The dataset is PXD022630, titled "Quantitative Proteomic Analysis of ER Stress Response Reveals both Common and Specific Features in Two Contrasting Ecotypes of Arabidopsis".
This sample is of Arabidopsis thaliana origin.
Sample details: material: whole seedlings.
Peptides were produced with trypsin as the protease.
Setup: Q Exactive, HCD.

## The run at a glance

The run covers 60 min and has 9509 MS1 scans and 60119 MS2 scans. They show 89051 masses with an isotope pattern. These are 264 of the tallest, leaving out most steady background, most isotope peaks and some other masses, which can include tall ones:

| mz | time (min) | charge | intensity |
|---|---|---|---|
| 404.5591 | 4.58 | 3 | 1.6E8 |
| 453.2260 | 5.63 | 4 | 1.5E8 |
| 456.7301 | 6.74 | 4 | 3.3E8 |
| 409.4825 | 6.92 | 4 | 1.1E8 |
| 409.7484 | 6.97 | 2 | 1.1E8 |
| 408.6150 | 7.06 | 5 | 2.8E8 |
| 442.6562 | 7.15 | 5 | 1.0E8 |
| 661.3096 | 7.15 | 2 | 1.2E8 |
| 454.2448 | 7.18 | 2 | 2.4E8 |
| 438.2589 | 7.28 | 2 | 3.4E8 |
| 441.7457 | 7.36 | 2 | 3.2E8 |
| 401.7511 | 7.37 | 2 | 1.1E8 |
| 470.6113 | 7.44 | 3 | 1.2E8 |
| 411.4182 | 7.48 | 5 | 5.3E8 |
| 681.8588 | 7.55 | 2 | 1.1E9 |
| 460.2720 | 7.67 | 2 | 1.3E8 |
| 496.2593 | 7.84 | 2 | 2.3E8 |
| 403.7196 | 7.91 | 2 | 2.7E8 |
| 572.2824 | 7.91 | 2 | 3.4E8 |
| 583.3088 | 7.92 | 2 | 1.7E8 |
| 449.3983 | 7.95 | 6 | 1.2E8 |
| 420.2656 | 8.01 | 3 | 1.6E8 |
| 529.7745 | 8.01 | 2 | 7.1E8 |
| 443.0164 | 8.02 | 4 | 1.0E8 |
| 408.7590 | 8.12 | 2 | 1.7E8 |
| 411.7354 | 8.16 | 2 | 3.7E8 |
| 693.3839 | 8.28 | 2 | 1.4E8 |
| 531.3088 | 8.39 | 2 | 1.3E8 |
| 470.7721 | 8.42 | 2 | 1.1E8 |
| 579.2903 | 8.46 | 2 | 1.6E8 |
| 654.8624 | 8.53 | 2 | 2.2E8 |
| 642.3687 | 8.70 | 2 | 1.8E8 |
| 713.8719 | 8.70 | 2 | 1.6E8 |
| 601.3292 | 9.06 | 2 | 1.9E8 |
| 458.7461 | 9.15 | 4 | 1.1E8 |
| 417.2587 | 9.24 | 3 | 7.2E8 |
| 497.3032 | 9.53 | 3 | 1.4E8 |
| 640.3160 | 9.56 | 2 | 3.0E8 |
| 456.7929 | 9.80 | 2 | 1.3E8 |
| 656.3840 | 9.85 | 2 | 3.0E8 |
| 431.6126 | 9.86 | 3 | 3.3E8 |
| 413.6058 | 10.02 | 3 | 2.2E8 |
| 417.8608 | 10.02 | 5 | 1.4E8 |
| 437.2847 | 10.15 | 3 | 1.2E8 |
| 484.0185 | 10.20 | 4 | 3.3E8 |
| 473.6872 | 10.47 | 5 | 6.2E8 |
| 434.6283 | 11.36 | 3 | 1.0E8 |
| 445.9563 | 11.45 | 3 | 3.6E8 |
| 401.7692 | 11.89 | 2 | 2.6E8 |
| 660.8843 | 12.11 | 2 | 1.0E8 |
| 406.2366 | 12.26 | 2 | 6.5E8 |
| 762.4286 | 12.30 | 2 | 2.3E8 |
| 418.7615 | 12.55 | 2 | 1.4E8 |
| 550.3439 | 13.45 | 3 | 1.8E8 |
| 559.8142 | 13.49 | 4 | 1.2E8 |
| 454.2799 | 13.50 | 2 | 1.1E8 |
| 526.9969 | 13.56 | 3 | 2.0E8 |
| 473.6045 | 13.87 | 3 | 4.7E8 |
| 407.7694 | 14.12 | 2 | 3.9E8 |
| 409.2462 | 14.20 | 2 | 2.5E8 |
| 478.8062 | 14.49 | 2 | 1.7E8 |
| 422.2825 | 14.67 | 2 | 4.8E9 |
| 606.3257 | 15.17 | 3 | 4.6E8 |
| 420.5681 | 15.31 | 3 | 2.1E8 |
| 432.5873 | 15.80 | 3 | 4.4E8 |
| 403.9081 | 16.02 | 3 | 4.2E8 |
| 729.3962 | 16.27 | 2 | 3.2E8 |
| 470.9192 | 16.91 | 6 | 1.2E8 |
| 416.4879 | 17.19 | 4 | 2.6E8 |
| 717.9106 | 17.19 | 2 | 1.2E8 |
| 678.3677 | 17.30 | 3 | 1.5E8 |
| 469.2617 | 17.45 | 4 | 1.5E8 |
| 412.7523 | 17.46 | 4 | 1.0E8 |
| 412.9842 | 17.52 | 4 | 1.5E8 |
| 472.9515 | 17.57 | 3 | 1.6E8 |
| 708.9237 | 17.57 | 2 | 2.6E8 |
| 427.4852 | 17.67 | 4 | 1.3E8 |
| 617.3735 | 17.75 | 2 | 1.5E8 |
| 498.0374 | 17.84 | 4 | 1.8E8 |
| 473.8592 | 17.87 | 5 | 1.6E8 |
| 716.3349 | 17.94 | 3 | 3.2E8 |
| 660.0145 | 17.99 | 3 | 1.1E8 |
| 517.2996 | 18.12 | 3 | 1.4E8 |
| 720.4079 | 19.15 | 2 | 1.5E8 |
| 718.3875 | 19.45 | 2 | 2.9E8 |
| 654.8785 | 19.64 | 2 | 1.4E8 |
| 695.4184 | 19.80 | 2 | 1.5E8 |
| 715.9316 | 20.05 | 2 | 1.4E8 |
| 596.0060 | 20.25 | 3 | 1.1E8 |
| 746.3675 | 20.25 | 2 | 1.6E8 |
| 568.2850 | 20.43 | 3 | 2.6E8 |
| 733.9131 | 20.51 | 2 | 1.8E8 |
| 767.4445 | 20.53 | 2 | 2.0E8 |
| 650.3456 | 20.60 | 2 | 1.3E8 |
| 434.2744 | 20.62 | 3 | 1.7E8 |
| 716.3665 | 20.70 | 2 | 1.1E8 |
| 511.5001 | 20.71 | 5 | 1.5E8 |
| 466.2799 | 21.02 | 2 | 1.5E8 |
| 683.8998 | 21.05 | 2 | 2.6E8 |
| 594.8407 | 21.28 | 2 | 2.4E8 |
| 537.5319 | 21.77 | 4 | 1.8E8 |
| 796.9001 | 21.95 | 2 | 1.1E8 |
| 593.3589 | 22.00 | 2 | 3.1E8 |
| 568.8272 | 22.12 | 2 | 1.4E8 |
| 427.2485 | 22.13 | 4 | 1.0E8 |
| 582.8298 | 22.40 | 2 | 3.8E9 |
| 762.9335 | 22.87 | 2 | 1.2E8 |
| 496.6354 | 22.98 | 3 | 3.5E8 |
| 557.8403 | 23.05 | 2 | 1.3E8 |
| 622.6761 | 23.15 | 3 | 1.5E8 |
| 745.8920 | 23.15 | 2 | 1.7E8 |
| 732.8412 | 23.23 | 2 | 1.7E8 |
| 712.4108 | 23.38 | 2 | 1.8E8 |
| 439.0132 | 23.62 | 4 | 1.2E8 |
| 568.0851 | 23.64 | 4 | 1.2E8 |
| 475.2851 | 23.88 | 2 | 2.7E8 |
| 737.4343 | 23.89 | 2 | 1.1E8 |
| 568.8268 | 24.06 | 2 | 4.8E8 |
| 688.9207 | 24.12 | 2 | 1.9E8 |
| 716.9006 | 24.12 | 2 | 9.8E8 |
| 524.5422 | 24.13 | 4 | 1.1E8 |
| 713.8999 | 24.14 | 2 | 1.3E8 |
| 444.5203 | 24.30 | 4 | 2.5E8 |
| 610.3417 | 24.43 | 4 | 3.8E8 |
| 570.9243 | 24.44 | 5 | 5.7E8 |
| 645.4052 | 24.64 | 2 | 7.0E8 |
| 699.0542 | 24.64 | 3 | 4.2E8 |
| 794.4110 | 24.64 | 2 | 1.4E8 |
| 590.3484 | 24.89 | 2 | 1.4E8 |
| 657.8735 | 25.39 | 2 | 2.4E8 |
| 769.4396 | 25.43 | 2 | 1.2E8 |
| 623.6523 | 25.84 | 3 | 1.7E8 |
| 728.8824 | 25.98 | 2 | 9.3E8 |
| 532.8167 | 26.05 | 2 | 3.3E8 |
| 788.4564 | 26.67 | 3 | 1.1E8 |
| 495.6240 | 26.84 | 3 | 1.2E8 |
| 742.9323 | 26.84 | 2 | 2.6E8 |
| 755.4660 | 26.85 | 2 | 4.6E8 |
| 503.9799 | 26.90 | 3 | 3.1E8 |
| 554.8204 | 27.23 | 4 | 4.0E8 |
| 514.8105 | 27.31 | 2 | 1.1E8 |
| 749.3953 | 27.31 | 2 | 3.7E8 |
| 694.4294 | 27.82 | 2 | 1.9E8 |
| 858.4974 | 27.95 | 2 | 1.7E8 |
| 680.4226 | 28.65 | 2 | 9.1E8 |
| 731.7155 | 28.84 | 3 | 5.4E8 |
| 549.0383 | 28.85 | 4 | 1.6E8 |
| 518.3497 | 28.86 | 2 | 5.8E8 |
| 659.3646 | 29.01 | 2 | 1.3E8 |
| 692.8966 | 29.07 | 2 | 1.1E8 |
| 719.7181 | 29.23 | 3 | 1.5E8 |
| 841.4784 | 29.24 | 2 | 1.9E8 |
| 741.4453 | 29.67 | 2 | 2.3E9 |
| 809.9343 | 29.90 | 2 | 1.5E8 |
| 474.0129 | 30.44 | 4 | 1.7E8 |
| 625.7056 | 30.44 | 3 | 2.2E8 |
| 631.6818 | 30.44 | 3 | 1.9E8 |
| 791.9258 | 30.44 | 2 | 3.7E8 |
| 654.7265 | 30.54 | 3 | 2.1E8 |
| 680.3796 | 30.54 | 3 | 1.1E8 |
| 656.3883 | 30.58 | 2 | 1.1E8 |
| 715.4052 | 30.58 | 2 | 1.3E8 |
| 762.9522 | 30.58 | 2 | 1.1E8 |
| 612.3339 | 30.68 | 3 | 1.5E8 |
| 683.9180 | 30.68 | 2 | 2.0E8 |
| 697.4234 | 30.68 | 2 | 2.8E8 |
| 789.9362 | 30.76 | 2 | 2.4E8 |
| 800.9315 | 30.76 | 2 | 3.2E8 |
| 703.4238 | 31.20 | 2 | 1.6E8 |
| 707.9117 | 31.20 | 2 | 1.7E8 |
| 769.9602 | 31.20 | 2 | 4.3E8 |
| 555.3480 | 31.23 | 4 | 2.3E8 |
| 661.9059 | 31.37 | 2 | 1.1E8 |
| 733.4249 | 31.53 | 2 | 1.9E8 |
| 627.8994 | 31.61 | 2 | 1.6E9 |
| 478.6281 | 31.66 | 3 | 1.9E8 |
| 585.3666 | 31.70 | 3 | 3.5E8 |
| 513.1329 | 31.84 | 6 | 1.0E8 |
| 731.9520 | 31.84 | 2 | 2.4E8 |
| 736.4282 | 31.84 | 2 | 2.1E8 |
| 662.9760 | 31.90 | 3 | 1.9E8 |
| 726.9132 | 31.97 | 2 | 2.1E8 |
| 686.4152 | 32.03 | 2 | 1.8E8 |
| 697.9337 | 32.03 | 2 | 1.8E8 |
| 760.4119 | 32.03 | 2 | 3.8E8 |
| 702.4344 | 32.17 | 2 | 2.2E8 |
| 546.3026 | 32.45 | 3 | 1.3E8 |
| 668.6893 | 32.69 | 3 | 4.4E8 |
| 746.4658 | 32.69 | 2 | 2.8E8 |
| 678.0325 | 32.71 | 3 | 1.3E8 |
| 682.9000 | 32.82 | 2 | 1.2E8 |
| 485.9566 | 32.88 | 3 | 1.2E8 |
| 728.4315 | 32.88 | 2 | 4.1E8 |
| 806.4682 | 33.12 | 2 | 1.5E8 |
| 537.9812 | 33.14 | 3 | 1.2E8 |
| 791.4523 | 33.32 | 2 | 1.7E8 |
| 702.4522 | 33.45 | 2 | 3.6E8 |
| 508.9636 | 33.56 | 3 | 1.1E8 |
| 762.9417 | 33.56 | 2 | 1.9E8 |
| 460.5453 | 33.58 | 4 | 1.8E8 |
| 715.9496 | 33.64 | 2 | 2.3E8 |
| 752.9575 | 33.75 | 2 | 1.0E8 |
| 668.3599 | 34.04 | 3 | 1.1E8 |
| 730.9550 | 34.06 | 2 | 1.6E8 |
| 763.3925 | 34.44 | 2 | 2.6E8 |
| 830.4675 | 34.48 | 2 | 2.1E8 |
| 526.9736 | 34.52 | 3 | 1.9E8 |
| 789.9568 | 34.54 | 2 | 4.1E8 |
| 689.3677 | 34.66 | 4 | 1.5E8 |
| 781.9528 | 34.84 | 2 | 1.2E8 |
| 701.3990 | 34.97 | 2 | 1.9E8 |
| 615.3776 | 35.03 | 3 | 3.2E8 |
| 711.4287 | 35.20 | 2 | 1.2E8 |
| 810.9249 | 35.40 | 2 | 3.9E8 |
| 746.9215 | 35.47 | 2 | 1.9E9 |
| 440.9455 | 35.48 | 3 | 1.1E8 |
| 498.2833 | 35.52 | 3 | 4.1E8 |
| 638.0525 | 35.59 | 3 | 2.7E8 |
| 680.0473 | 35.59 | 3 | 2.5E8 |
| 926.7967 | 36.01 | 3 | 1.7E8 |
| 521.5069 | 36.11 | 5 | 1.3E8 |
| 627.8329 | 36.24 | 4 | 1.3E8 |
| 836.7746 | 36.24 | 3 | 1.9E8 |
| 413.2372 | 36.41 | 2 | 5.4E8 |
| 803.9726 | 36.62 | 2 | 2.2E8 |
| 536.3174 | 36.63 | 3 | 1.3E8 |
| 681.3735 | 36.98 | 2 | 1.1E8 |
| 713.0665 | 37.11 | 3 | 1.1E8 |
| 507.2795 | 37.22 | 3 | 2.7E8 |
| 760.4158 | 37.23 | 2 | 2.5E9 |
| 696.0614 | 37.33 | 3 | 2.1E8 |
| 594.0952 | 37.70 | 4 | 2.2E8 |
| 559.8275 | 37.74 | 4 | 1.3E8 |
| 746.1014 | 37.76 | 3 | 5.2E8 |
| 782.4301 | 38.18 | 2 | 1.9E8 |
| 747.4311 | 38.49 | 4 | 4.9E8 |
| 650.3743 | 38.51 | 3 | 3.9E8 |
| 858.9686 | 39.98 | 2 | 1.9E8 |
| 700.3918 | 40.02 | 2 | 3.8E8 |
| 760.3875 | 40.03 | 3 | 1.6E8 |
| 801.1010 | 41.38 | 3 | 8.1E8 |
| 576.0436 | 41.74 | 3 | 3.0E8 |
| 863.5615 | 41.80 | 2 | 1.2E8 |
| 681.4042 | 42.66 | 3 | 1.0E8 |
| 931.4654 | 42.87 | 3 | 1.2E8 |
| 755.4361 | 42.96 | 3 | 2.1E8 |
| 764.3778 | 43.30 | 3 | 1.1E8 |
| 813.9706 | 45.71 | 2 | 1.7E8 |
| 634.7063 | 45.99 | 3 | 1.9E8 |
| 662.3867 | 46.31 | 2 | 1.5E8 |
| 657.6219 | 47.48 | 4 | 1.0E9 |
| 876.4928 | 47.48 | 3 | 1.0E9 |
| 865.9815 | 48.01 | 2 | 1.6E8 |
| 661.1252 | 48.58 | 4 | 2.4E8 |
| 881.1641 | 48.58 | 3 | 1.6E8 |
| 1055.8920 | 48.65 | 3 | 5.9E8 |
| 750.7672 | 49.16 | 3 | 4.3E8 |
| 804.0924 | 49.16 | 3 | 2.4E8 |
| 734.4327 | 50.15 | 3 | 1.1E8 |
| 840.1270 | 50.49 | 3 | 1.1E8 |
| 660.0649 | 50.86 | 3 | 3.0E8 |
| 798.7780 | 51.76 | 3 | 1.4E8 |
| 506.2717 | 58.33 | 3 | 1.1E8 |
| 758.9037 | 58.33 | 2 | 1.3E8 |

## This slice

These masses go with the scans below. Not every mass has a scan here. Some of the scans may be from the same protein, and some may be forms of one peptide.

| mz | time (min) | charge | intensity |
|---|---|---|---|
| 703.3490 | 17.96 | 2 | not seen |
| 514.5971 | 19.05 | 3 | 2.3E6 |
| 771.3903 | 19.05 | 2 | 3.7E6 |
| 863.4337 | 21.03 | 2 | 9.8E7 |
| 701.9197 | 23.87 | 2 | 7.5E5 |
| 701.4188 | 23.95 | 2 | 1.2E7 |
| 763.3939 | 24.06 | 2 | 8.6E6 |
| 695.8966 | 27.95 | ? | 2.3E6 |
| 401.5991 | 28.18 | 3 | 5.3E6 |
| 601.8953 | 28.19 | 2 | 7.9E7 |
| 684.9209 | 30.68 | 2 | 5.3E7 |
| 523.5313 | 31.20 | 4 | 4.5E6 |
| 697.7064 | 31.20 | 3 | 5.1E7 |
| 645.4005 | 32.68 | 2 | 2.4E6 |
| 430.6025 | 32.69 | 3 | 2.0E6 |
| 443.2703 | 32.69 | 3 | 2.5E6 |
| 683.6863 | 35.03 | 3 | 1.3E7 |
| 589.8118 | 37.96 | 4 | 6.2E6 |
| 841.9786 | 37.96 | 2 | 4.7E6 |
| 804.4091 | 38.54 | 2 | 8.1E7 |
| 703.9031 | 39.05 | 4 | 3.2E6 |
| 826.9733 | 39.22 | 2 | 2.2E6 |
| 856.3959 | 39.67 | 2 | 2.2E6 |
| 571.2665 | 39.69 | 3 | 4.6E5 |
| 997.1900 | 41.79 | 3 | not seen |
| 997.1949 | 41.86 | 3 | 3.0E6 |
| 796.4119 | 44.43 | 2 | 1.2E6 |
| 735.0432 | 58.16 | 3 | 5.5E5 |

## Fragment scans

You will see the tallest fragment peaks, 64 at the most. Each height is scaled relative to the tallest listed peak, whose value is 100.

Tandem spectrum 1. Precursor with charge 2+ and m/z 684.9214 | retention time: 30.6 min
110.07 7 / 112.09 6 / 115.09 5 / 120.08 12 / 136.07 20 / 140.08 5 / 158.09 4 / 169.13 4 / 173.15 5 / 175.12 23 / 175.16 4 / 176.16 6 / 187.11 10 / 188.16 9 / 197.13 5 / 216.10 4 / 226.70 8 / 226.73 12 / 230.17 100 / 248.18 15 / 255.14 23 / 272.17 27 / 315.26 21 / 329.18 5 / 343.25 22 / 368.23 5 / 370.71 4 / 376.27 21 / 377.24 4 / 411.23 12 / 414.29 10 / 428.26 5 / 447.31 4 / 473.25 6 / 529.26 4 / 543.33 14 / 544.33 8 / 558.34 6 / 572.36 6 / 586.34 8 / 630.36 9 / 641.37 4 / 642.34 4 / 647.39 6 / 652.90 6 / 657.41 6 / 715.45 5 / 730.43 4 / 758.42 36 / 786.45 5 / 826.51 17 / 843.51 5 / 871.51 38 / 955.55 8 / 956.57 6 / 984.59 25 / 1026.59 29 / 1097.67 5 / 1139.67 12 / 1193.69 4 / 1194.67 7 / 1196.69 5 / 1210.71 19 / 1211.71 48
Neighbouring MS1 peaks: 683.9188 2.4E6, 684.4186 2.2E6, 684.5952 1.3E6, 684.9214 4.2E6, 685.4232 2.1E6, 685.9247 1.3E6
Peak annotations: 230.17 (cleaved tag) | 871.51 (b(6)) | 758.42 (b(5)) | 1026.59 (y(9)) | 272.17 (y(2)) | 984.59 (b(7)) | 255.14 (y(2)-NH3) | 175.12 (y(1)) | 343.25 (b(1)) | 315.26 (a(1)) | 826.51 (y(7)) | 543.33 (b(3)) | 414.29 (b(2)) | 630.36 (b(4)) | 955.55 (y(8)) | 544.33 (b(3) iso1) | 112.09 (Imm-R-NH3) | 1097.67 (b(8)) | 843.51 (a(6)) | 368.23 (y(3)-NH3) | 329.18 (int SQL) | 730.43 (a(5)) | 158.09 (y(1)-NH3)
First choice: [TMT6plex]-IAESQLLIPR (prob. 0.99)

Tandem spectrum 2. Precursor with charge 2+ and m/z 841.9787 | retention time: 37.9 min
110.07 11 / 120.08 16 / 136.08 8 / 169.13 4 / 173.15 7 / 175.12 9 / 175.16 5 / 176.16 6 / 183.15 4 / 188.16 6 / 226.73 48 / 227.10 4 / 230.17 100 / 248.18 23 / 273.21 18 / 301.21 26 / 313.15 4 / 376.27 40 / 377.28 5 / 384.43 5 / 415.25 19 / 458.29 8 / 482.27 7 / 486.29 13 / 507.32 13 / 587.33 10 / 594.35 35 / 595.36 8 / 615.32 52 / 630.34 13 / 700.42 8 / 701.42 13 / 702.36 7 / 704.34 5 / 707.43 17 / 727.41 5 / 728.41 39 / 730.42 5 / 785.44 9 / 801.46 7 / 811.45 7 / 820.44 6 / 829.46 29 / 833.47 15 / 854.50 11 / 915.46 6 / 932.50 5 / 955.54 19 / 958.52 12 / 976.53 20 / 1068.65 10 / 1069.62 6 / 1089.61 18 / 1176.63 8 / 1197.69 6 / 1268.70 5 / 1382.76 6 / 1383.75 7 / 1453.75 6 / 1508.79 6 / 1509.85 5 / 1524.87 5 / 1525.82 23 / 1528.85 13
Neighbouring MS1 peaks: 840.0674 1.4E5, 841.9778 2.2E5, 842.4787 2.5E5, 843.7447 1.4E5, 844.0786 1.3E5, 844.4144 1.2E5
Peak annotations: 230.17 (cleaved tag) | 615.32 (b(4)) | 376.27 (y(1)) | 728.41 (b(5)) | 594.35 (y(3)) | 829.46 (b(6)) | 301.21 (b(1)) | 976.53 (b(7)) | 955.54 (y(6)) | 415.25 (b(2)) | 1089.61 (b(8)) | 273.21 (a(1)) | 707.43 (y(4)) | 120.08 (Imm-F) | 833.47 (precursor-NH3++) | 486.29 (b(3)) | 507.32 (y(2)) | 958.52 (b(7)-H2O) | 854.50 (y(5)) | 1068.65 (y(7)) | 587.33 (a(4)) | 1176.63 (b(9)) | 700.42 (a(5)) | 458.29 (a(3)) | 811.45 (b(6)-H2O) | 1383.75 (y(10) iso1) | 801.46 (a(6)) | 1197.69 (y(8)) | 1382.76 (y(10)) | 1268.70 (y(9))
First choice: [TMT6plex]-ANAELTFLSMK[TMT6plex] (prob. 0.99)

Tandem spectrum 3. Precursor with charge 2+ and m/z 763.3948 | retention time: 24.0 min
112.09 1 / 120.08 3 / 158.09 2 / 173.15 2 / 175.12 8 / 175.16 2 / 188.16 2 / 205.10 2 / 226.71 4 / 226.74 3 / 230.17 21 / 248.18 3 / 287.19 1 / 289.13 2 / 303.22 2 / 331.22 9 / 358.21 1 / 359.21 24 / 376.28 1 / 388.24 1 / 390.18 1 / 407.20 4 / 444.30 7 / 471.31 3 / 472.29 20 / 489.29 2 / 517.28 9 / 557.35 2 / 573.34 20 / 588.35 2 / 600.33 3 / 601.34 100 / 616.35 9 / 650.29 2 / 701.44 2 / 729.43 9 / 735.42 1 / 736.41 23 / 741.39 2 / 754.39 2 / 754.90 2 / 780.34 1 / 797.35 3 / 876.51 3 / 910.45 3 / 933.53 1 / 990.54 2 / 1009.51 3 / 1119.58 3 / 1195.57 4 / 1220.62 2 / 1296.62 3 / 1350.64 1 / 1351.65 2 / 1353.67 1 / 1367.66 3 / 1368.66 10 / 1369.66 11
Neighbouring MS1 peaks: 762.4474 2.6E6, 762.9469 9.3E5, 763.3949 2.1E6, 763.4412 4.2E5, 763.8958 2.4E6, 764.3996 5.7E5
Peak annotations: 230.17 (cleaved tag) | 517.28 (b(3)) | 616.35 (b(4)) | 729.43 (b(5)) | 331.22 (b(1)) | 175.12 (y(1)) | 1195.57 (y(11)) | 407.20 (y(3)) | 1009.51 (y(9)) | 120.08 (Imm-F) | 876.51 (b(6)) | 797.35 (y(7)) | 910.45 (y(8)) | 1119.58 (b(9)) | 1351.65 (b(11)) | 754.90 (precursor-H2O++ iso1) | 489.29 (a(3)) | 588.35 (a(4)) | 158.09 (y(1)-NH3) | 754.39 (precursor-H2O++) | 650.29 (y(6)) | 1220.62 (b(10)) | 303.22 (a(1)) | 289.13 (y(2)-NH3) | 990.54 (b(8)) | 701.44 (a(5)) | 933.53 (b(7)) | 112.09 (Imm-R-NH3) | 388.24 (b(2)) | 780.34 (y(7)-NH3) | 390.18 (y(3)-NH3)
First choice: [TMT6plex]-TGEVIFGGETMR (prob. 0.99)

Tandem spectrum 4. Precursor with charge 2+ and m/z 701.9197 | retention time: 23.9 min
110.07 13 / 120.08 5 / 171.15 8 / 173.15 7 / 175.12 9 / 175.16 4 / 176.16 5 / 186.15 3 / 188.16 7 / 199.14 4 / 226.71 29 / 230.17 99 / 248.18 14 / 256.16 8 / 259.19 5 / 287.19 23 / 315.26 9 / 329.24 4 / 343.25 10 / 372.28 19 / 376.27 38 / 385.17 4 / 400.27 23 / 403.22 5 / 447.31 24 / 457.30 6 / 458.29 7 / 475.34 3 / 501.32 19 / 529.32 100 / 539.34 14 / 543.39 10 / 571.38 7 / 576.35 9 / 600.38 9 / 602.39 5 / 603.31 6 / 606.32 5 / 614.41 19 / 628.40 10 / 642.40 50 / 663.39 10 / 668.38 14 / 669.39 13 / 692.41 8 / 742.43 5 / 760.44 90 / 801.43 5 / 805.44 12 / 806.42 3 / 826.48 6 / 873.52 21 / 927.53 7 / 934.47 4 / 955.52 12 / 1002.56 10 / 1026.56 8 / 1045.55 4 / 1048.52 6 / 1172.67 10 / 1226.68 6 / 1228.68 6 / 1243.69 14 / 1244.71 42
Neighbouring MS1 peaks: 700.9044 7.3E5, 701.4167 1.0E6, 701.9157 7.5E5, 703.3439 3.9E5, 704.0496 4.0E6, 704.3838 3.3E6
Peak annotations: 529.32 (b(3)) | 230.17 (cleaved tag) | 760.44 (y(5)) | 642.40 (b(4)) | 376.27 (y(1)) | 447.31 (y(2)) | 400.27 (b(2)) | 287.19 (b(1)) | 873.52 (y(6)) | 372.28 (a(2)) | 501.32 (a(3)) | 614.41 (a(4)) | 955.52 (b(7)) | 663.39 (y(4)) | 1002.56 (y(7)) | 576.35 (y(3)) | 1026.56 (b(8)) | 692.41 (precursor-H2O++) | 927.53 (a(7)) | 826.48 (b(6)) | 259.19 (a(1)) | 742.43 (y(5)-H2O) | 385.17 (int PSEA)
First choice: [TMT6plex]-GLELPSEAK[TMT6plex] selected as M+1 (prob. 0.99)

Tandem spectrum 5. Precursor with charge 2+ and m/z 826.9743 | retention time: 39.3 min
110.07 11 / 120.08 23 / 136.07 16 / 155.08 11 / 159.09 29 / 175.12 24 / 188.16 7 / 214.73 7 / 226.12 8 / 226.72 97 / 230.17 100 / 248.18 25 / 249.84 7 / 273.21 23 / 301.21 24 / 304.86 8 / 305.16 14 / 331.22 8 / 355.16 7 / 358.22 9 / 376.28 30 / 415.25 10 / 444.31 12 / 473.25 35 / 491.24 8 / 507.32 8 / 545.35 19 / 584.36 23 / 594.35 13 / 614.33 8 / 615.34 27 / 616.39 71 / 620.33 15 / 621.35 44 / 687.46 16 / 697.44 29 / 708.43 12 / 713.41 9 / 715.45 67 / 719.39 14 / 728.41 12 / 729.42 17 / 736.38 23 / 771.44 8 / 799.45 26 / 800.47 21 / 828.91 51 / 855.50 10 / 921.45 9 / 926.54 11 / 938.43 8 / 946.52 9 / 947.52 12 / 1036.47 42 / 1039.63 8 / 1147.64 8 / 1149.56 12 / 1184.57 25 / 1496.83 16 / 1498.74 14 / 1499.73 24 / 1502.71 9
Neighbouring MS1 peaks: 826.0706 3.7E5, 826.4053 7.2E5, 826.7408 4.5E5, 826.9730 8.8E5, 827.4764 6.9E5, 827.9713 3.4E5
Peak annotations: 230.17 (cleaved tag) | 376.28 (y(1)) | 615.34 (b(4)) | 799.45 (b(6)) | 301.21 (b(1)) | 273.21 (a(1)) | 120.08 (Imm-F) | 594.35 (y(3)) | 728.41 (b(5)) | 415.25 (b(2)) | 946.52 (b(7)) | 507.32 (y(2))
First choice: [TMT6plex]-ANAELAFLSMK[TMT6plex] (prob. 0.99)

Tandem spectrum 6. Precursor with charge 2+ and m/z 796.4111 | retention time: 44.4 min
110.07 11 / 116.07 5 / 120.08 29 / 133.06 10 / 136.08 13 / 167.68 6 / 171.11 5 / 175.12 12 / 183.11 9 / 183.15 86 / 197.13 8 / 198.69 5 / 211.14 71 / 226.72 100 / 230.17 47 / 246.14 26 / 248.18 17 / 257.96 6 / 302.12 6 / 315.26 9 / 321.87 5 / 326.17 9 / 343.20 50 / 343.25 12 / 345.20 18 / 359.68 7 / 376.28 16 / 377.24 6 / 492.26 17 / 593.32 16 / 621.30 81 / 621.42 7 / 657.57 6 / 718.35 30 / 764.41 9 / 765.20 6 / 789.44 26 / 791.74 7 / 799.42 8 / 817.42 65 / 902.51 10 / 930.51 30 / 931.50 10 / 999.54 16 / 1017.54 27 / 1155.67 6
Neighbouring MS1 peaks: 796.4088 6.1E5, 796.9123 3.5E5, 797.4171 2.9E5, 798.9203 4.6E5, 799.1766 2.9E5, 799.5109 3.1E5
Peak annotations: 183.15 (int PL-CO) | 621.30 (b(3)) | 211.14 (int PL) | 817.42 (b(5)) | 343.20 (y(3)) | 230.17 (cleaved tag) | 930.51 (b(6)) | 718.35 (b(4)) | 120.08 (Imm-F) | 1017.54 (b(7)) | 246.14 (y(2)) | 789.44 (a(5)) | 345.20 (b(1)) | 492.26 (b(2)) | 593.32 (a(3)) | 999.54 (b(7)-H2O) | 902.51 (a(6)) | 931.50 (b(6) iso1) | 133.06 (y(1)) | 326.17 (y(3)-NH3) | 799.42 (b(5)-H2O) | 197.13 (int PV)
First choice: [TMT6plex]-DFEPVLSMTPLN (prob. 0.99)

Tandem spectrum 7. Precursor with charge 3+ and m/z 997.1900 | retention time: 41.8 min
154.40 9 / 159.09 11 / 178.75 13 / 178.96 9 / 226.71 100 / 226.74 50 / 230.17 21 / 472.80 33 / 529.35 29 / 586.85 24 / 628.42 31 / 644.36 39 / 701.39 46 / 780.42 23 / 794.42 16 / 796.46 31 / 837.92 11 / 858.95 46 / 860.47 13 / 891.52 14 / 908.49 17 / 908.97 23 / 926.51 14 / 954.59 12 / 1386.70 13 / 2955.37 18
Peak annotations: 858.95 (b(10)++) | 701.39 (b(8)++) | 644.36 (b(7)++) | 472.80 (b(4)++) | 796.46 (y(7)-CH4SO) | 586.85 (b(6)++) | 908.97 (b(11)++ iso1) | 230.17 (cleaved tag) | 908.49 (b(11)++) | 794.42 (b(9)++) | 860.47 (y(7)) | 159.09 (Imm-W)
First choice: [TMT6plex]-LK[TMT6plex]EDLDDNWEVLAEPIQTVM[Oxidation]R selected as M+1 (prob. 0.75); alternatively [TMT6plex]-LK[TMT6plex]EDLDDNWEVLAEPIQ[Deamidated]TVM[Oxidation]R (prob. 0.15)
The extra dalton could be deamidation or an isotope peak.

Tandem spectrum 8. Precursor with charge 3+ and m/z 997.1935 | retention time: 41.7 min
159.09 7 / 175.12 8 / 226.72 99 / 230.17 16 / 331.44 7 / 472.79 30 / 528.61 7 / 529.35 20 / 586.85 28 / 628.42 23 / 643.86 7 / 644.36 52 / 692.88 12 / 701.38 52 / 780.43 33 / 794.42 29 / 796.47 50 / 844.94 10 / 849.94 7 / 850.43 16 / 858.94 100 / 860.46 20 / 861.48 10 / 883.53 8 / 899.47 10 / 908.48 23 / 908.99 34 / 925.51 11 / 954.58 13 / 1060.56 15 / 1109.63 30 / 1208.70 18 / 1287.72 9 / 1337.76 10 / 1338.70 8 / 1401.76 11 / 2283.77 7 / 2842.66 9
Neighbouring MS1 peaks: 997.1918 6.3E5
Peak annotations: 858.94 (b(10)++) | 701.38 (b(8)++) | 644.36 (b(7)++) | 796.47 (y(7)-CH4SO) | 908.99 (b(11)++ iso1) | 472.79 (b(4)++) | 1109.63 (y(10)-CH4SO) | 794.42 (b(9)++) | 586.85 (b(6)++) | 908.48 (b(11)++) | 860.46 (y(7)) | 1208.70 (y(11)-CH4SO) | 850.43 (b(10)-NH3++) | 230.17 (cleaved tag) | 692.88 (b(8)-NH3++) | 925.51 (y(8)-CH4SO) | 1401.76 (b(8)) | 899.47 (b(11)-H2O++) | 861.48 (y(7) iso1) | 1287.72 (b(7)) | 175.12 (y(1)) | 159.09 (Imm-W) | 849.94 (b(10)-H2O++)
First choice: [TMT6plex]-LK[TMT6plex]EDLDDNWEVLAEPIQTVM[Oxidation]R selected as M+1 (prob. 0.98)

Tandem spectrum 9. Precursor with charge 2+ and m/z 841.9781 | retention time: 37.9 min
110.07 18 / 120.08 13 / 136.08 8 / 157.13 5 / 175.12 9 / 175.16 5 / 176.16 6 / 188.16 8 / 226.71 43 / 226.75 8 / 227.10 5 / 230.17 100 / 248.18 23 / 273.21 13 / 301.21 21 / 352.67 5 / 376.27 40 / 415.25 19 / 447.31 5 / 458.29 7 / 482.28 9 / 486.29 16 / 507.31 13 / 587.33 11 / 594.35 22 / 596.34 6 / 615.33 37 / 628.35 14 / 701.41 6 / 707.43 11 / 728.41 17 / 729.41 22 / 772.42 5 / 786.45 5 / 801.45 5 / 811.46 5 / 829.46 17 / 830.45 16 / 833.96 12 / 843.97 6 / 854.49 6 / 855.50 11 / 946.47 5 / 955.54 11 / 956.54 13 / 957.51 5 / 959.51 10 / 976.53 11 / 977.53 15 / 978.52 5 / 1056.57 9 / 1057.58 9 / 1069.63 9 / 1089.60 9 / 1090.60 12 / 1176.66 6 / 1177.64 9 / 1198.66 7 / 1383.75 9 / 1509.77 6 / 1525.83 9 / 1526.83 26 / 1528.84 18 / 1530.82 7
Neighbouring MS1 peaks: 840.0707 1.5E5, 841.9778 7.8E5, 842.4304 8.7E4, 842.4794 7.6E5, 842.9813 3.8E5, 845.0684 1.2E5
Same precursor as scan 2 and at about the same time. Recurring here: scan 2's b(7), b(8), y(1), y(2), y(3), y(4), y(5) and y(6).
Peak annotations: 230.17 (cleaved tag) | 376.27 (y(1)) | 615.33 (b(4)) | 594.35 (y(3)) | 301.21 (b(1)) | 415.25 (b(2)) | 728.41 (b(5)) | 829.46 (b(6)) | 830.45 (b(6) iso1) | 486.29 (b(3)) | 120.08 (Imm-F) | 507.31 (y(2)) | 273.21 (a(1)) | 1090.60 (b(8) iso1) | 955.54 (y(6)) | 587.33 (a(4)) | 976.53 (b(7)) | 707.43 (y(4)) | 959.51 (b(7)-NH3) | 1089.60 (b(8)) | 1177.64 (b(9) iso1) | 458.29 (a(3)) | 1176.66 (b(9)) | 854.49 (y(5)) | 811.46 (b(6)-H2O)
First choice: [TMT6plex]-ANAELTFLSMK[TMT6plex] (prob. 0.99)

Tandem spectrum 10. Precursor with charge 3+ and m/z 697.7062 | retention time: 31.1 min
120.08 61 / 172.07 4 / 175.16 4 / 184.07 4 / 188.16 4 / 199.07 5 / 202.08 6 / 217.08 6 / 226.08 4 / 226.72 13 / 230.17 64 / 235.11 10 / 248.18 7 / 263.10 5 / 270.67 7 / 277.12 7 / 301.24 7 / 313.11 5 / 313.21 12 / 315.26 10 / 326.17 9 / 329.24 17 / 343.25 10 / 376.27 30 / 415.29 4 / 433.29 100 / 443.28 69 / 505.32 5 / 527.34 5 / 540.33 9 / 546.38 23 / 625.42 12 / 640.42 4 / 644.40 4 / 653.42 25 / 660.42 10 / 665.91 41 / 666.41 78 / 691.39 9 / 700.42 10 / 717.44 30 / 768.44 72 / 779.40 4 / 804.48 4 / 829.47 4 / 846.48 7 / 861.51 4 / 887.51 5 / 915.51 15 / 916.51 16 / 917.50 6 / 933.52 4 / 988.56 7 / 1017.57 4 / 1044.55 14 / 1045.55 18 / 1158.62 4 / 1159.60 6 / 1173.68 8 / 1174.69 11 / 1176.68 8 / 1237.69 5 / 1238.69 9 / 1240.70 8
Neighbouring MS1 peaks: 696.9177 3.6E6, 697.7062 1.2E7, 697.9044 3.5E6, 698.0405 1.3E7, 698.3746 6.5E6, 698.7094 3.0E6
Peak annotations: 433.29 (y(2)) | 768.44 (b(5)) | 443.28 (b(2)) | 230.17 (cleaved tag) | 120.08 (Imm-F) | 376.27 (y(1)) | 717.44 (y(5)) | 653.42 (b(4)) | 546.38 (y(3)) | 329.24 (b(1)) | 916.51 (b(6) iso1) | 915.51 (b(6)) | 1044.55 (b(7)) | 625.42 (a(4)) | 235.11 (int DF-CO) | 700.42 (y(5)-NH3) | 660.42 (y(4)) | 540.33 (b(3)) | 326.17 (int PID) | 301.24 (a(1)) | 846.48 (y(6)) | 277.12 (int FE) | 917.50 (b(6) iso2) | 217.08 (int SE) | 202.08 (int NS) | 887.51 (a(6)) | 199.07 (int SE-H2O) | 263.10 (int DF) | 172.07 (int GN) | 184.07 (int NS-H2O) | 933.52 (y(7)) | 415.29 (a(2))
First choice: [TMT6plex]-VNPIDFENSEGNLGK[TMT6plex] (prob. 0.99)

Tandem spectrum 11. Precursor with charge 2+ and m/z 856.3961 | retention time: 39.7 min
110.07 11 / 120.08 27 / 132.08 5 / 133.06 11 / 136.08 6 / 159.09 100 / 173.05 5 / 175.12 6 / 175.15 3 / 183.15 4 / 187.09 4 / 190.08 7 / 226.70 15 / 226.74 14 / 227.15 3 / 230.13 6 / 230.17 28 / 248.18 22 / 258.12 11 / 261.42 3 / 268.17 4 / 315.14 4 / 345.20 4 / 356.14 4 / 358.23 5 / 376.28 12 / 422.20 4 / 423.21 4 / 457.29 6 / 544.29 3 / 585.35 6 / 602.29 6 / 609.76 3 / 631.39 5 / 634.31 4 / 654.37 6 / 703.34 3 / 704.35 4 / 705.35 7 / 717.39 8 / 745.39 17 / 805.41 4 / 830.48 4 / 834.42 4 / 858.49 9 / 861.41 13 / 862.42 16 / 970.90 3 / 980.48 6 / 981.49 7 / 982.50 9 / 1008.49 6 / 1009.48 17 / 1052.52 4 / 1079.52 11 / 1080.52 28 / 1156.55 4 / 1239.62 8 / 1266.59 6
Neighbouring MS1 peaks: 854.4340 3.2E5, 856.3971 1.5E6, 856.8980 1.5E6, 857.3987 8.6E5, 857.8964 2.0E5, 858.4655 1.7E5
Peak annotations: 159.09 (Imm-W) | 230.17 (cleaved tag) | 120.08 (Imm-F) | 861.41 (b(6)) | 133.06 (y(1)) | 1079.52 (b(8)) | 190.08 (y(2)) | 981.49 (a(7) iso1) | 1008.49 (b(7)) | 602.29 (b(3)) | 980.48 (a(7)) | 173.05 (y(2)-NH3) | 315.14 (int WAG) | 345.20 (b(1)) | 703.34 (b(4))
First choice: [TMT6plex]-DQETTGFAWWAGN (prob. 0.95)

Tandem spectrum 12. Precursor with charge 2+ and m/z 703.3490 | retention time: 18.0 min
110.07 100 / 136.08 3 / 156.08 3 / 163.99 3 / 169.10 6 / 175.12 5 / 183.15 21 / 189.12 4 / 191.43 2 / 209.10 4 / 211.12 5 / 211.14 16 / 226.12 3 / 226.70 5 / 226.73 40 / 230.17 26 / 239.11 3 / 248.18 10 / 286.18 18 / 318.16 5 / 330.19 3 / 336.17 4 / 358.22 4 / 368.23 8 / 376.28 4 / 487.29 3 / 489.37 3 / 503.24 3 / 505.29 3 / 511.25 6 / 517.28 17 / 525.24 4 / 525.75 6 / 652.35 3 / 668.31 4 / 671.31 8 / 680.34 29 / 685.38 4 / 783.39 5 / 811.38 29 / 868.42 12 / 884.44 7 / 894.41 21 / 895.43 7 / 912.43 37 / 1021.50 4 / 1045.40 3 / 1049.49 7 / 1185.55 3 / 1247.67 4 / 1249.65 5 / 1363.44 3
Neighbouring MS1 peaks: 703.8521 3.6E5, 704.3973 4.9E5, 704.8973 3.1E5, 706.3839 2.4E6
Peak annotations: 110.07 (Imm-H) | 912.43 (b(6)) | 680.34 (b(4)) | 811.38 (b(5)) | 230.17 (cleaved tag) | 894.41 (b(6)-H2O) | 183.15 (int PL-CO) | 286.18 (y(3)) | 517.28 (b(3)) | 211.14 (int PL) | 1049.49 (b(7)) | 895.43 (b(6)-H2O iso1) | 884.44 (a(6)) | 169.10 (int AP) | 211.12 (int TH-CO) | 783.39 (a(5)) | 1021.50 (a(7)) | 525.24 (b(7)++) | 209.10 (int HA) | 189.12 (y(2)) | 136.08 (Imm-Y) | 652.35 (a(4)) | 239.11 (int TH)
First choice: [TMT6plex]-SAEYMTHAPLG (prob. 0.99)

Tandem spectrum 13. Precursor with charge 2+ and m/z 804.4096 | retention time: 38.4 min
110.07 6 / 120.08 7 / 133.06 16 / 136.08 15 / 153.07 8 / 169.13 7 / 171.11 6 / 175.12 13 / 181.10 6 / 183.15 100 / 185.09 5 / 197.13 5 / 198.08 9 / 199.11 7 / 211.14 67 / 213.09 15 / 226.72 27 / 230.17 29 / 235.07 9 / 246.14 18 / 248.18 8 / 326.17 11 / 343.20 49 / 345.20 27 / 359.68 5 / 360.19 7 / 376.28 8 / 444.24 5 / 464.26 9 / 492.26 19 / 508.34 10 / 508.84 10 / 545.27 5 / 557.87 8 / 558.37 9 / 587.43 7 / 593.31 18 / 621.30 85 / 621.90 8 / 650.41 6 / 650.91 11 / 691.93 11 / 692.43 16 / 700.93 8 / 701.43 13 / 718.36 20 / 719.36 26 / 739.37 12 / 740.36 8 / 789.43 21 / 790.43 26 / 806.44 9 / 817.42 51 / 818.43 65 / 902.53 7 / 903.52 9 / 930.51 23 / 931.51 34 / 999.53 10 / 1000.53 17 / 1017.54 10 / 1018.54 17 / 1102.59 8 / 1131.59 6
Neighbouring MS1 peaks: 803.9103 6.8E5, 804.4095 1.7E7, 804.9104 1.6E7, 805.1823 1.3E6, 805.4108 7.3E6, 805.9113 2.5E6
Against scan 6, the neutral mass is about 16.00 Da heavier. Shared peaks include scan 6's b(3), b(4), b(5), b(6), b(7), y(1), y(2) and y(3).
Peak annotations: 621.30 (b(3)) | 817.42 (b(5)) | 343.20 (y(3)) | 230.17 (cleaved tag) | 345.20 (b(1)) | 930.51 (b(6)) | 789.43 (a(5)) | 718.36 (b(4)) | 492.26 (b(2)) | 246.14 (y(2)) | 593.31 (a(3)) | 133.06 (y(1)) | 326.17 (y(3)-NH3) | 999.53 (b(7)-H2O) | 1017.54 (b(7)) | 464.26 (a(2)) | 120.08 (Imm-F) | 444.24 (y(4))
First choice: [TMT6plex]-DFEPVLSM[Oxidation]TPLN (prob. 0.99)

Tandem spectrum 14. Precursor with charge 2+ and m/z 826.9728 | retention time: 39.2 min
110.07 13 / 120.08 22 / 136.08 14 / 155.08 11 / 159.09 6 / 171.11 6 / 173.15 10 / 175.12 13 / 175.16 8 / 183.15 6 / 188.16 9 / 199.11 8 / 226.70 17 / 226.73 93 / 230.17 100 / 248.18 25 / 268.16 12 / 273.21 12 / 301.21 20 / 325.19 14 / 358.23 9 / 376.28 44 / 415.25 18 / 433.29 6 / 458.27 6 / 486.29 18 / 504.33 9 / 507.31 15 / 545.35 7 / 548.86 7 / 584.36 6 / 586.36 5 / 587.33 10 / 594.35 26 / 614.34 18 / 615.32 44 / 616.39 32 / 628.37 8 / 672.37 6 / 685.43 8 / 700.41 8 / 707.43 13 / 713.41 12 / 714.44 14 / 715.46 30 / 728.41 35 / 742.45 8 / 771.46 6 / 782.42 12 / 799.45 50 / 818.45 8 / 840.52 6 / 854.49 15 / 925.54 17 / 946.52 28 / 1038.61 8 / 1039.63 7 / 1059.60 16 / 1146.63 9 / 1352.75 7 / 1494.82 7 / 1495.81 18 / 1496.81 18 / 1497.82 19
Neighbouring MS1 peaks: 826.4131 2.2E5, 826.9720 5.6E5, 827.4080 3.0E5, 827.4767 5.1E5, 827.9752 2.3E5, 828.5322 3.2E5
The same precursor as scan 5 and at about the same time. The peaks in common include scan 5's b(2), b(4), b(5), b(6), b(7), y(1), y(2) and y(3).
Peak annotations: 230.17 (cleaved tag) | 799.45 (b(6)) | 376.28 (y(1)) | 615.32 (b(4)) | 728.41 (b(5)) | 946.52 (b(7)) | 594.35 (y(3)) | 120.08 (Imm-F) | 301.21 (b(1)) | 415.25 (b(2)) | 486.29 (b(3)) | 925.54 (y(6)) | 1059.60 (b(8)) | 507.31 (y(2)) | 854.49 (y(5)) | 707.43 (y(4)) | 782.42 (b(6)-NH3) | 273.21 (a(1)) | 587.33 (a(4)) | 1146.63 (b(9)) | 700.41 (a(5)) | 1038.61 (y(7)) | 818.45 (precursor-NH3++) | 1352.75 (y(10)) | 771.46 (a(6))
First choice: [TMT6plex]-ANAELAFLSMK[TMT6plex] (prob. 0.99)

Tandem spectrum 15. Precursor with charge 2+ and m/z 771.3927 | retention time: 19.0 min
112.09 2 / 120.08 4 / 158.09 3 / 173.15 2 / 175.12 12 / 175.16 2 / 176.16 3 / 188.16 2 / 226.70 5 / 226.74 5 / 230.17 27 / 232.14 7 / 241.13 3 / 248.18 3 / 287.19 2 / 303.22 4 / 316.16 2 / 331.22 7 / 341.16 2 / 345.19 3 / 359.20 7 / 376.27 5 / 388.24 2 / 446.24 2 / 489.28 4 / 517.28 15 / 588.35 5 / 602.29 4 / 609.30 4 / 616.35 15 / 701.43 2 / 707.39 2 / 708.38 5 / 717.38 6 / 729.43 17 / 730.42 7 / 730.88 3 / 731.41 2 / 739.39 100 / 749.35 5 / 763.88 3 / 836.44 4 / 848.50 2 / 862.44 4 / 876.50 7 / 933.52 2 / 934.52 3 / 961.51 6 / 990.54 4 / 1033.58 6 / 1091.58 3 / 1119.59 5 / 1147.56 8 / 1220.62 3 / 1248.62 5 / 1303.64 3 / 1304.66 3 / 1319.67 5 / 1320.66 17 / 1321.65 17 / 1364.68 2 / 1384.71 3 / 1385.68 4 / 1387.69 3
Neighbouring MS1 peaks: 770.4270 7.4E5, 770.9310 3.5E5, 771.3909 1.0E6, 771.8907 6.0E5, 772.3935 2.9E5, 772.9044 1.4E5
Relative to scan 3, this peptide measures about 16.00 Da heavier. Recurring here: that scan's b(4), b(5), b(6), b(7), b(8), b(9), b(10) and y(1).
Peak annotations: 739.39 (precursor-CH4SO++) | 230.17 (cleaved tag) | 729.43 (b(5)) | 616.35 (b(4)) | 517.28 (b(3)) | 175.12 (y(1)) | 1147.56 (y(11)-CH4SO) | 331.22 (b(1)) | 876.50 (b(6)) | 359.20 (y(3)-CH4SO) | 961.51 (y(9)-CH4SO) | 1119.59 (b(9)) | 588.35 (a(4)) | 749.35 (y(7)-CH4SO) | 862.44 (y(8)-CH4SO) | 990.54 (b(8)) | 303.22 (a(1)) | 489.28 (a(3)) | 602.29 (y(6)-CH4SO) | 120.08 (Imm-F) | 1091.58 (a(9)) | 158.09 (y(1)-NH3) | 1220.62 (b(10)) | 112.09 (Imm-R-NH3) | 701.43 (a(5)) | 388.24 (b(2)) | 933.52 (b(7)) | 848.50 (a(6))
First choice: [TMT6plex]-TGEVIFGGETM[Oxidation]R (prob. 0.99)

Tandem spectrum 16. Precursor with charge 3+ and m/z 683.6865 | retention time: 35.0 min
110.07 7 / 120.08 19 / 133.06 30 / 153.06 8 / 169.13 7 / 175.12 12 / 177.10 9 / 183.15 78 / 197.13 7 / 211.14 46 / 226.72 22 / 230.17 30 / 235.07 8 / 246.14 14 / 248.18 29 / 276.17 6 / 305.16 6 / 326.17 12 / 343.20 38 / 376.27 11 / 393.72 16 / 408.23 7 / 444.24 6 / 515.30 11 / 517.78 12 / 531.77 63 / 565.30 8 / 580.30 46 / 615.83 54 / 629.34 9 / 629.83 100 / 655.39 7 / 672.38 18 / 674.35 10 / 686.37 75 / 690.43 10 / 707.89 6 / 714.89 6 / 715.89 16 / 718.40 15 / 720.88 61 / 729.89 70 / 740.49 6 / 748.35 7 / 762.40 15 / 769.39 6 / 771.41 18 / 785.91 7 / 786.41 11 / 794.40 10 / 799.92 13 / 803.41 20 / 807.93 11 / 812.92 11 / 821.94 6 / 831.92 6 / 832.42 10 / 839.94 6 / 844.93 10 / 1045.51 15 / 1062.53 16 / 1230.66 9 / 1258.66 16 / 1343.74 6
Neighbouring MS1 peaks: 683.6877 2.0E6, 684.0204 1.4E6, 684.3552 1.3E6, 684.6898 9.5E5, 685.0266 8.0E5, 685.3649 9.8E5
Relative to scan 13, the neutral mass is about 441.23 Da heavier. Shared peaks include that scan's y(1), y(2), y(3) and y(4). Shifted by that mass: that scan's b(3) to 1062.53 (b(7) here), b(5) to 1258.66 (b(9) here).
Peak annotations: 629.83 (b(9)++) | 183.15 (int PL-CO) | 686.37 (b(10)++) | 729.89 (b(11)++) | 531.77 (b(7)++) | 720.88 (b(11)-H2O++) | 580.30 (b(8)++) | 211.14 (int PL) | 343.20 (y(3)) | 133.06 (y(1)) | 230.17 (cleaved tag) | 803.41 (b(12)++) | 120.08 (Imm-F) | 1062.53 (b(7)) | 1258.66 (b(9)) | 393.72 (b(5)++) | 1045.51 (b(7)-NH3) | 246.14 (y(2)) | 326.17 (y(3)-NH3) | 515.30 (b(3)) | 794.40 (b(12)-H2O++) | 844.93 (b(13)-H2O++) | 1230.66 (a(9)) | 235.07 (int SM[Oxidation]) | 197.13 (int PV) | 169.13 (int PV-CO) | 444.24 (y(4)) | 769.39 (b(5)-NH3)
First choice: [TMT6plex]-GIDRDFEPVLSM[Oxidation]TPLN (prob. 0.99)

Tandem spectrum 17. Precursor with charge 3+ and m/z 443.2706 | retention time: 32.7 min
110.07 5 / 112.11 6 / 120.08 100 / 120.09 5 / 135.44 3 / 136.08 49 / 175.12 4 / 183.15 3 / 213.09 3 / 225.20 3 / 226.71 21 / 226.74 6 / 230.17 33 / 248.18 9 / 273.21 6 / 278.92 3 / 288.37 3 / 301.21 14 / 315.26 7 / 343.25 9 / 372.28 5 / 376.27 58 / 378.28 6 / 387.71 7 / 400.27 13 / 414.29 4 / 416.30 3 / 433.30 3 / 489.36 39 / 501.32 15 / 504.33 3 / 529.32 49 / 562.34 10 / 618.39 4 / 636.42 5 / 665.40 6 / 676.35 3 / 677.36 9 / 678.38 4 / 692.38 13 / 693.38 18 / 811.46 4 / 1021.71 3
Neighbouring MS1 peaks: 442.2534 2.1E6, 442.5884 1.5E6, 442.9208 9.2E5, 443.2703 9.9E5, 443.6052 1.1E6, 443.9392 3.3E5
Peak annotations: 120.08 (Imm-F) | 376.27 (y(1)) | 136.08 (Imm-Y) | 529.32 (b(3)) | 489.36 (y(2)) | 230.17 (cleaved tag) | 501.32 (a(3)) | 301.21 (b(1)) | 400.27 (b(2)) | 692.38 (b(4)) | 273.21 (a(1)) | 372.28 (a(2)) | 636.42 (y(3))
First choice: [TMT6plex]-AVEYFLK[TMT6plex] (prob. 0.99)

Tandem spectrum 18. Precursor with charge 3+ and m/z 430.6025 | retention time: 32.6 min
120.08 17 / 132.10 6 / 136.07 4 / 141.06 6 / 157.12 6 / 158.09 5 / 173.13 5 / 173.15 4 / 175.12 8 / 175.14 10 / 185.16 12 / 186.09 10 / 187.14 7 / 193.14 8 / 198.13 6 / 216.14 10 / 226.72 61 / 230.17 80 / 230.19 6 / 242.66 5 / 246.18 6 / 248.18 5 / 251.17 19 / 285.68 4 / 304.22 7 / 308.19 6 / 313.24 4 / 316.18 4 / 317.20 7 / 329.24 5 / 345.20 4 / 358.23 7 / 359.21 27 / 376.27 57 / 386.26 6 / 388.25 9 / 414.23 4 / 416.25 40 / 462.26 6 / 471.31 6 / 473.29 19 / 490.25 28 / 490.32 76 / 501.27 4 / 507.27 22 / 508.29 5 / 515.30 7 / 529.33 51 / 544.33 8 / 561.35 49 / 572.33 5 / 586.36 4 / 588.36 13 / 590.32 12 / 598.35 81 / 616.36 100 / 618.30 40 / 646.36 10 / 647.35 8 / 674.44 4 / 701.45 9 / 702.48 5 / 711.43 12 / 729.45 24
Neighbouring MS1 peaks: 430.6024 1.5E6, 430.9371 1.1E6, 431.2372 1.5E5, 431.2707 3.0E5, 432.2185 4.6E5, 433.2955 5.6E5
Peak annotations: 616.36 (b(3)) | 598.35 (b(3)-H2O) | 230.17 (cleaved tag) | 376.27 (y(1)) | 529.33 (b(2)) | 561.35 (y(3)) | 416.25 (b(1)) | 729.45 (b(4)) | 473.29 (y(2)-NH3) | 588.36 (a(3)) | 711.43 (b(4)-H2O) | 186.09 (int AN) | 701.45 (a(4)) | 388.25 (a(1)) | 544.33 (y(3)-NH3) | 158.09 (int AN-CO) | 674.44 (y(4))
First choice: [TMT6plex]-WLSLANK[TMT6plex] (prob. 0.99)

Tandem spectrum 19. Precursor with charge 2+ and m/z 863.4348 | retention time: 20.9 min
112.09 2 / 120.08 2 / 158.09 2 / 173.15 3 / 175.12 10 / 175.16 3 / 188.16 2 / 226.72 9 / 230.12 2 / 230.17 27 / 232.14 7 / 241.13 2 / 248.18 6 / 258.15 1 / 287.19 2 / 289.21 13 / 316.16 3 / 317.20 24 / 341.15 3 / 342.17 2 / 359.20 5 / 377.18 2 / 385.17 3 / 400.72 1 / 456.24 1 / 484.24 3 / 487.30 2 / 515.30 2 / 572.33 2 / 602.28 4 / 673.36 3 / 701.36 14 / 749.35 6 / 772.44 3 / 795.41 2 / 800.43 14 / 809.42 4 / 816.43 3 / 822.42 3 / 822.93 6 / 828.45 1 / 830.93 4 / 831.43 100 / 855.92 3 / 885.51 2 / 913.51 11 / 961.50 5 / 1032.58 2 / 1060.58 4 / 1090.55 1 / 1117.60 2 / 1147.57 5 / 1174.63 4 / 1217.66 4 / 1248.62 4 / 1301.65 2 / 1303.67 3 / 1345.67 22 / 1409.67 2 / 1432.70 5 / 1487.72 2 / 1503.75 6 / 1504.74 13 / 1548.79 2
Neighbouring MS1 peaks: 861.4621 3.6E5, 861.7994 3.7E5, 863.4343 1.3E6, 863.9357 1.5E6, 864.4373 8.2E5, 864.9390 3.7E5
Compared with scan 15, the neutral mass is about 184.08 Da heavier. Shared peaks include scan 15's y(1). Shifted by that mass: that scan's b(1) to 515.30 (b(3) here), b(2) to 572.33 (b(4) here), b(3) to 701.36 (b(5) here), b(4) to 800.43 (b(6) here), b(5) to 913.51 (b(7) here).
Peak annotations: 831.43 (precursor-CH4SO++) | 230.17 (cleaved tag) | 317.20 (b(1)) | 1345.67 (y(13)-CH4SO) | 800.43 (b(6)) | 701.36 (b(5)) | 289.21 (a(1)) | 913.51 (b(7)) | 175.12 (y(1)) | 749.35 (y(7)-CH4SO) | 1147.57 (y(11)-CH4SO) | 359.20 (y(3)-CH4SO) | 961.50 (y(9)-CH4SO) | 1060.58 (b(8)) | 1174.63 (b(10)) | 1248.62 (y(12)-CH4SO) | 602.28 (y(6)-CH4SO) | 1303.67 (b(11)) | 673.36 (a(5)) | 772.44 (a(6)) | 385.17 (int PTGE) | 484.24 (int PTGEV) | 1032.58 (a(8)) | 515.30 (b(3)) | 158.09 (y(1)-NH3) | 112.09 (Imm-R-NH3) | 885.51 (a(7)) | 572.33 (b(4)) | 120.08 (Imm-F) | 1117.60 (b(9)) | 1409.67 (y(13)) | 487.30 (a(3)) | 258.15 (y(2)-CH4SO) | 1090.55 (y(10)-CH4SO)
First choice: [TMT6plex]-SPTGEVIFGGETM[Oxidation]R (prob. 0.99)

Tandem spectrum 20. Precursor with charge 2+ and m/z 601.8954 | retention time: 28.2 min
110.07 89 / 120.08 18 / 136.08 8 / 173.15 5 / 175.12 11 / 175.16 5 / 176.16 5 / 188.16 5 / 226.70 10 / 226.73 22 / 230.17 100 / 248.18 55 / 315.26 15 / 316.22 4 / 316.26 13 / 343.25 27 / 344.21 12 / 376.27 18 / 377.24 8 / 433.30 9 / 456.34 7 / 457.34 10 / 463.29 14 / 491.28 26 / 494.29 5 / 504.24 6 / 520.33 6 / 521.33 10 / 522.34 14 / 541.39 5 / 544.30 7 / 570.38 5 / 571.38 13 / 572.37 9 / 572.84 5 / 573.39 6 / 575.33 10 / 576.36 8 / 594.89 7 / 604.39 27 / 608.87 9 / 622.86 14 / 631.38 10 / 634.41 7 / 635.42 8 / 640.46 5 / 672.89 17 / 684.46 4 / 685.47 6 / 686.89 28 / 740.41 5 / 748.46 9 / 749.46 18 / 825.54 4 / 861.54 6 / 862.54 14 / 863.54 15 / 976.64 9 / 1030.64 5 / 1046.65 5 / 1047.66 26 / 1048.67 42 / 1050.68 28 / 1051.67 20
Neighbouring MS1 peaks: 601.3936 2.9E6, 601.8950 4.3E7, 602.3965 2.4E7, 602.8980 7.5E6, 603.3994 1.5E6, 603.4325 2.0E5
Peak annotations: 230.17 (cleaved tag) | 343.25 (b(1)) | 376.27 (y(1)) | 315.26 (a(1)) | 433.30 (y(2)) | 456.34 (b(2)) | 520.33 (y(3)) | 570.38 (b(3))
First choice: [TMT6plex]-LINLSGK[TMT6plex] (prob. 0.90)

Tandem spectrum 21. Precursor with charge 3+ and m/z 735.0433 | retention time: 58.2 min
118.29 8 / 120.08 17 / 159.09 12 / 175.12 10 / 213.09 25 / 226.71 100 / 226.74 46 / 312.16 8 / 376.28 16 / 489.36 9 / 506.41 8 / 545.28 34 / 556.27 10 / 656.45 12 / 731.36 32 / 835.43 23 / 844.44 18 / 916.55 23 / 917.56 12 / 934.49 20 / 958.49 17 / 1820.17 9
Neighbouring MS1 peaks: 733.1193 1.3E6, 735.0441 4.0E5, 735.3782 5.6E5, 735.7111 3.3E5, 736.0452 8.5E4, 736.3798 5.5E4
Peak annotations: 545.28 (b(3)) | 731.36 (b(4)) | 835.43 (y(7)) | 934.49 (y(8)) | 844.44 (b(5)) | 120.08 (Imm-F) | 958.49 (b(6)) | 159.09 (Imm-W) | 175.12 (y(1)) | 312.16 (int PDV)
First choice: [TMT6plex]-AEDWLNPDVVLEAFEAR (prob. 0.90)

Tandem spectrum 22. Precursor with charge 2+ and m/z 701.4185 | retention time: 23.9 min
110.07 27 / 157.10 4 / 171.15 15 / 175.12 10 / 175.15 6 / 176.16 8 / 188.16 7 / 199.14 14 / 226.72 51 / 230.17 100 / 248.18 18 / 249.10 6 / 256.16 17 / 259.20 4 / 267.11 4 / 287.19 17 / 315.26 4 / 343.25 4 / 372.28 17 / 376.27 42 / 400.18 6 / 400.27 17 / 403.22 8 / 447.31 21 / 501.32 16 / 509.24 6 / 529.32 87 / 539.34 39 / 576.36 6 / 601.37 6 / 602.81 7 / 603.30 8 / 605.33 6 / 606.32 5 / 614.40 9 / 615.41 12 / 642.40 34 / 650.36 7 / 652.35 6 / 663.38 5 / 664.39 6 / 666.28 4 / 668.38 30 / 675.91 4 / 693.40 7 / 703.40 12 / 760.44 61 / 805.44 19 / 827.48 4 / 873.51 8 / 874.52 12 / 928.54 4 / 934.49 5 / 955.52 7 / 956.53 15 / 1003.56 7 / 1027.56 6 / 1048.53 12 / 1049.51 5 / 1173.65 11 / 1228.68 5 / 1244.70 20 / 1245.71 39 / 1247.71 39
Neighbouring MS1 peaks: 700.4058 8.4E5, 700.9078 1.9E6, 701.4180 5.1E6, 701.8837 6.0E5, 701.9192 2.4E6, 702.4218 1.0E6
Peak annotations: 230.17 (cleaved tag) | 529.32 (b(3)) | 760.44 (y(5)) | 376.27 (y(1)) | 642.40 (b(4)) | 447.31 (y(2)) | 372.28 (a(2)) | 287.19 (b(1)) | 400.27 (b(2)) | 501.32 (a(3)) | 614.40 (a(4)) | 873.51 (y(6)) | 955.52 (b(7)) | 576.36 (y(3)) | 663.38 (y(4)) | 259.20 (a(1))
First choice: [TMT6plex]-GLELPSEAK[TMT6plex] (prob. 0.99)

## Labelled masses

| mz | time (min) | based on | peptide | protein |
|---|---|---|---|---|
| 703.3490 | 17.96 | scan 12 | [TMT6plex]-SAEYMTHAPLG | psbC |
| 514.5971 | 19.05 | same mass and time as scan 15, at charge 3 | [TMT6plex]-TGEVIFGGETM[Oxidation]R | psbC |
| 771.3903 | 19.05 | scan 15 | [TMT6plex]-TGEVIFGGETM[Oxidation]R | psbC |
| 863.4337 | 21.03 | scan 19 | [TMT6plex]-SPTGEVIFGGETM[Oxidation]R | psbC |
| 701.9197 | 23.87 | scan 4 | [TMT6plex]-GLELPSEAK[TMT6plex] selected as M+1 | Adenylosuccinate lyase (Q8RY94) |
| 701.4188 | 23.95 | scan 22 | [TMT6plex]-GLELPSEAK[TMT6plex] | Adenylosuccinate lyase (Q8RY94) |
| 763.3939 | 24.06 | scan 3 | [TMT6plex]-TGEVIFGGETMR | psbC |
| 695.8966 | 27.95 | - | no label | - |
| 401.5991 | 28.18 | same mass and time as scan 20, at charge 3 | [TMT6plex]-LINLSGK[TMT6plex] | psbC |
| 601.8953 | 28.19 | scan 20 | [TMT6plex]-LINLSGK[TMT6plex] | psbC |
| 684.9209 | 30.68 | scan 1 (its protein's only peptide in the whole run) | [TMT6plex]-IAESQLLIPR | PUX2 (rests on one peptide) |
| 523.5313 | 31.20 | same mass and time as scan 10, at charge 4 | [TMT6plex]-VNPIDFENSEGNLGK[TMT6plex] | Adenylosuccinate lyase (Q8RY94) |
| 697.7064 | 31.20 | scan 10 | [TMT6plex]-VNPIDFENSEGNLGK[TMT6plex] | Adenylosuccinate lyase (Q8RY94) |
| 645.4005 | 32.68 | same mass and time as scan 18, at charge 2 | [TMT6plex]-WLSLANK[TMT6plex] | ACX1 |
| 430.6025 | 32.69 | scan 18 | [TMT6plex]-WLSLANK[TMT6plex] | ACX1 |
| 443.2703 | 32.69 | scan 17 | [TMT6plex]-AVEYFLK[TMT6plex] | Adenylosuccinate lyase (Q8RY94) |
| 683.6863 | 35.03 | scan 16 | [TMT6plex]-GIDRDFEPVLSM[Oxidation]TPLN | psbC |
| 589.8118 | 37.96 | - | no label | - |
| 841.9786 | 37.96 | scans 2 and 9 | [TMT6plex]-ANAELTFLSMK[TMT6plex] | Adenylosuccinate lyase (Q8RY94) |
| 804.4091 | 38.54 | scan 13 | [TMT6plex]-DFEPVLSM[Oxidation]TPLN | psbC |
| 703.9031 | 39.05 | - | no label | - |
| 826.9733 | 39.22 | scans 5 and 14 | [TMT6plex]-ANAELAFLSMK[TMT6plex] | a variant or close relative of Adenylosuccinate lyase (Q8RY94) |
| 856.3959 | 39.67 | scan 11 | [TMT6plex]-DQETTGFAWWAGN | psbC |
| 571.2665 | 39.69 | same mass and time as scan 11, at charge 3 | [TMT6plex]-DQETTGFAWWAGN | psbC |
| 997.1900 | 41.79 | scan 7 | [TMT6plex]-LK[TMT6plex]EDLDDNWEVLAEPIQTVM[Oxidation]R selected as M+1 (uncertain) | Adenylosuccinate lyase (Q8RY94) |
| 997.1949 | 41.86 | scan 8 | [TMT6plex]-LK[TMT6plex]EDLDDNWEVLAEPIQTVM[Oxidation]R selected as M+1 | Adenylosuccinate lyase (Q8RY94) |
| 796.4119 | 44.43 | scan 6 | [TMT6plex]-DFEPVLSMTPLN | psbC |
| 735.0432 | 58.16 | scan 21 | [TMT6plex]-AEDWLNPDVVLEAFEAR | ACX1 |

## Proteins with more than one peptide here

- Scans 2, 4, 5, 7, 8, 9, 10, 14, 17 and 22: 6 peptides of Adenylosuccinate lyase (At4g18440, Q8RY94) or of its close relatives.
- Scans 3, 6, 11, 12, 13, 15, 16, 19 and 20: 7 peptides of Photosystem II CP43 reaction center protein (psbC, P56778). These scans cover residues 27-39, 42-48, 344-357, 392-402 and 458-473 of its 473 residues.
- Scans 18 and 21: 2 peptides of Peroxisomal acyl-coenzyme A oxidase 1 (ACX1, O65202). These scans cover residues 122-128 and 474-490 of its 664 residues.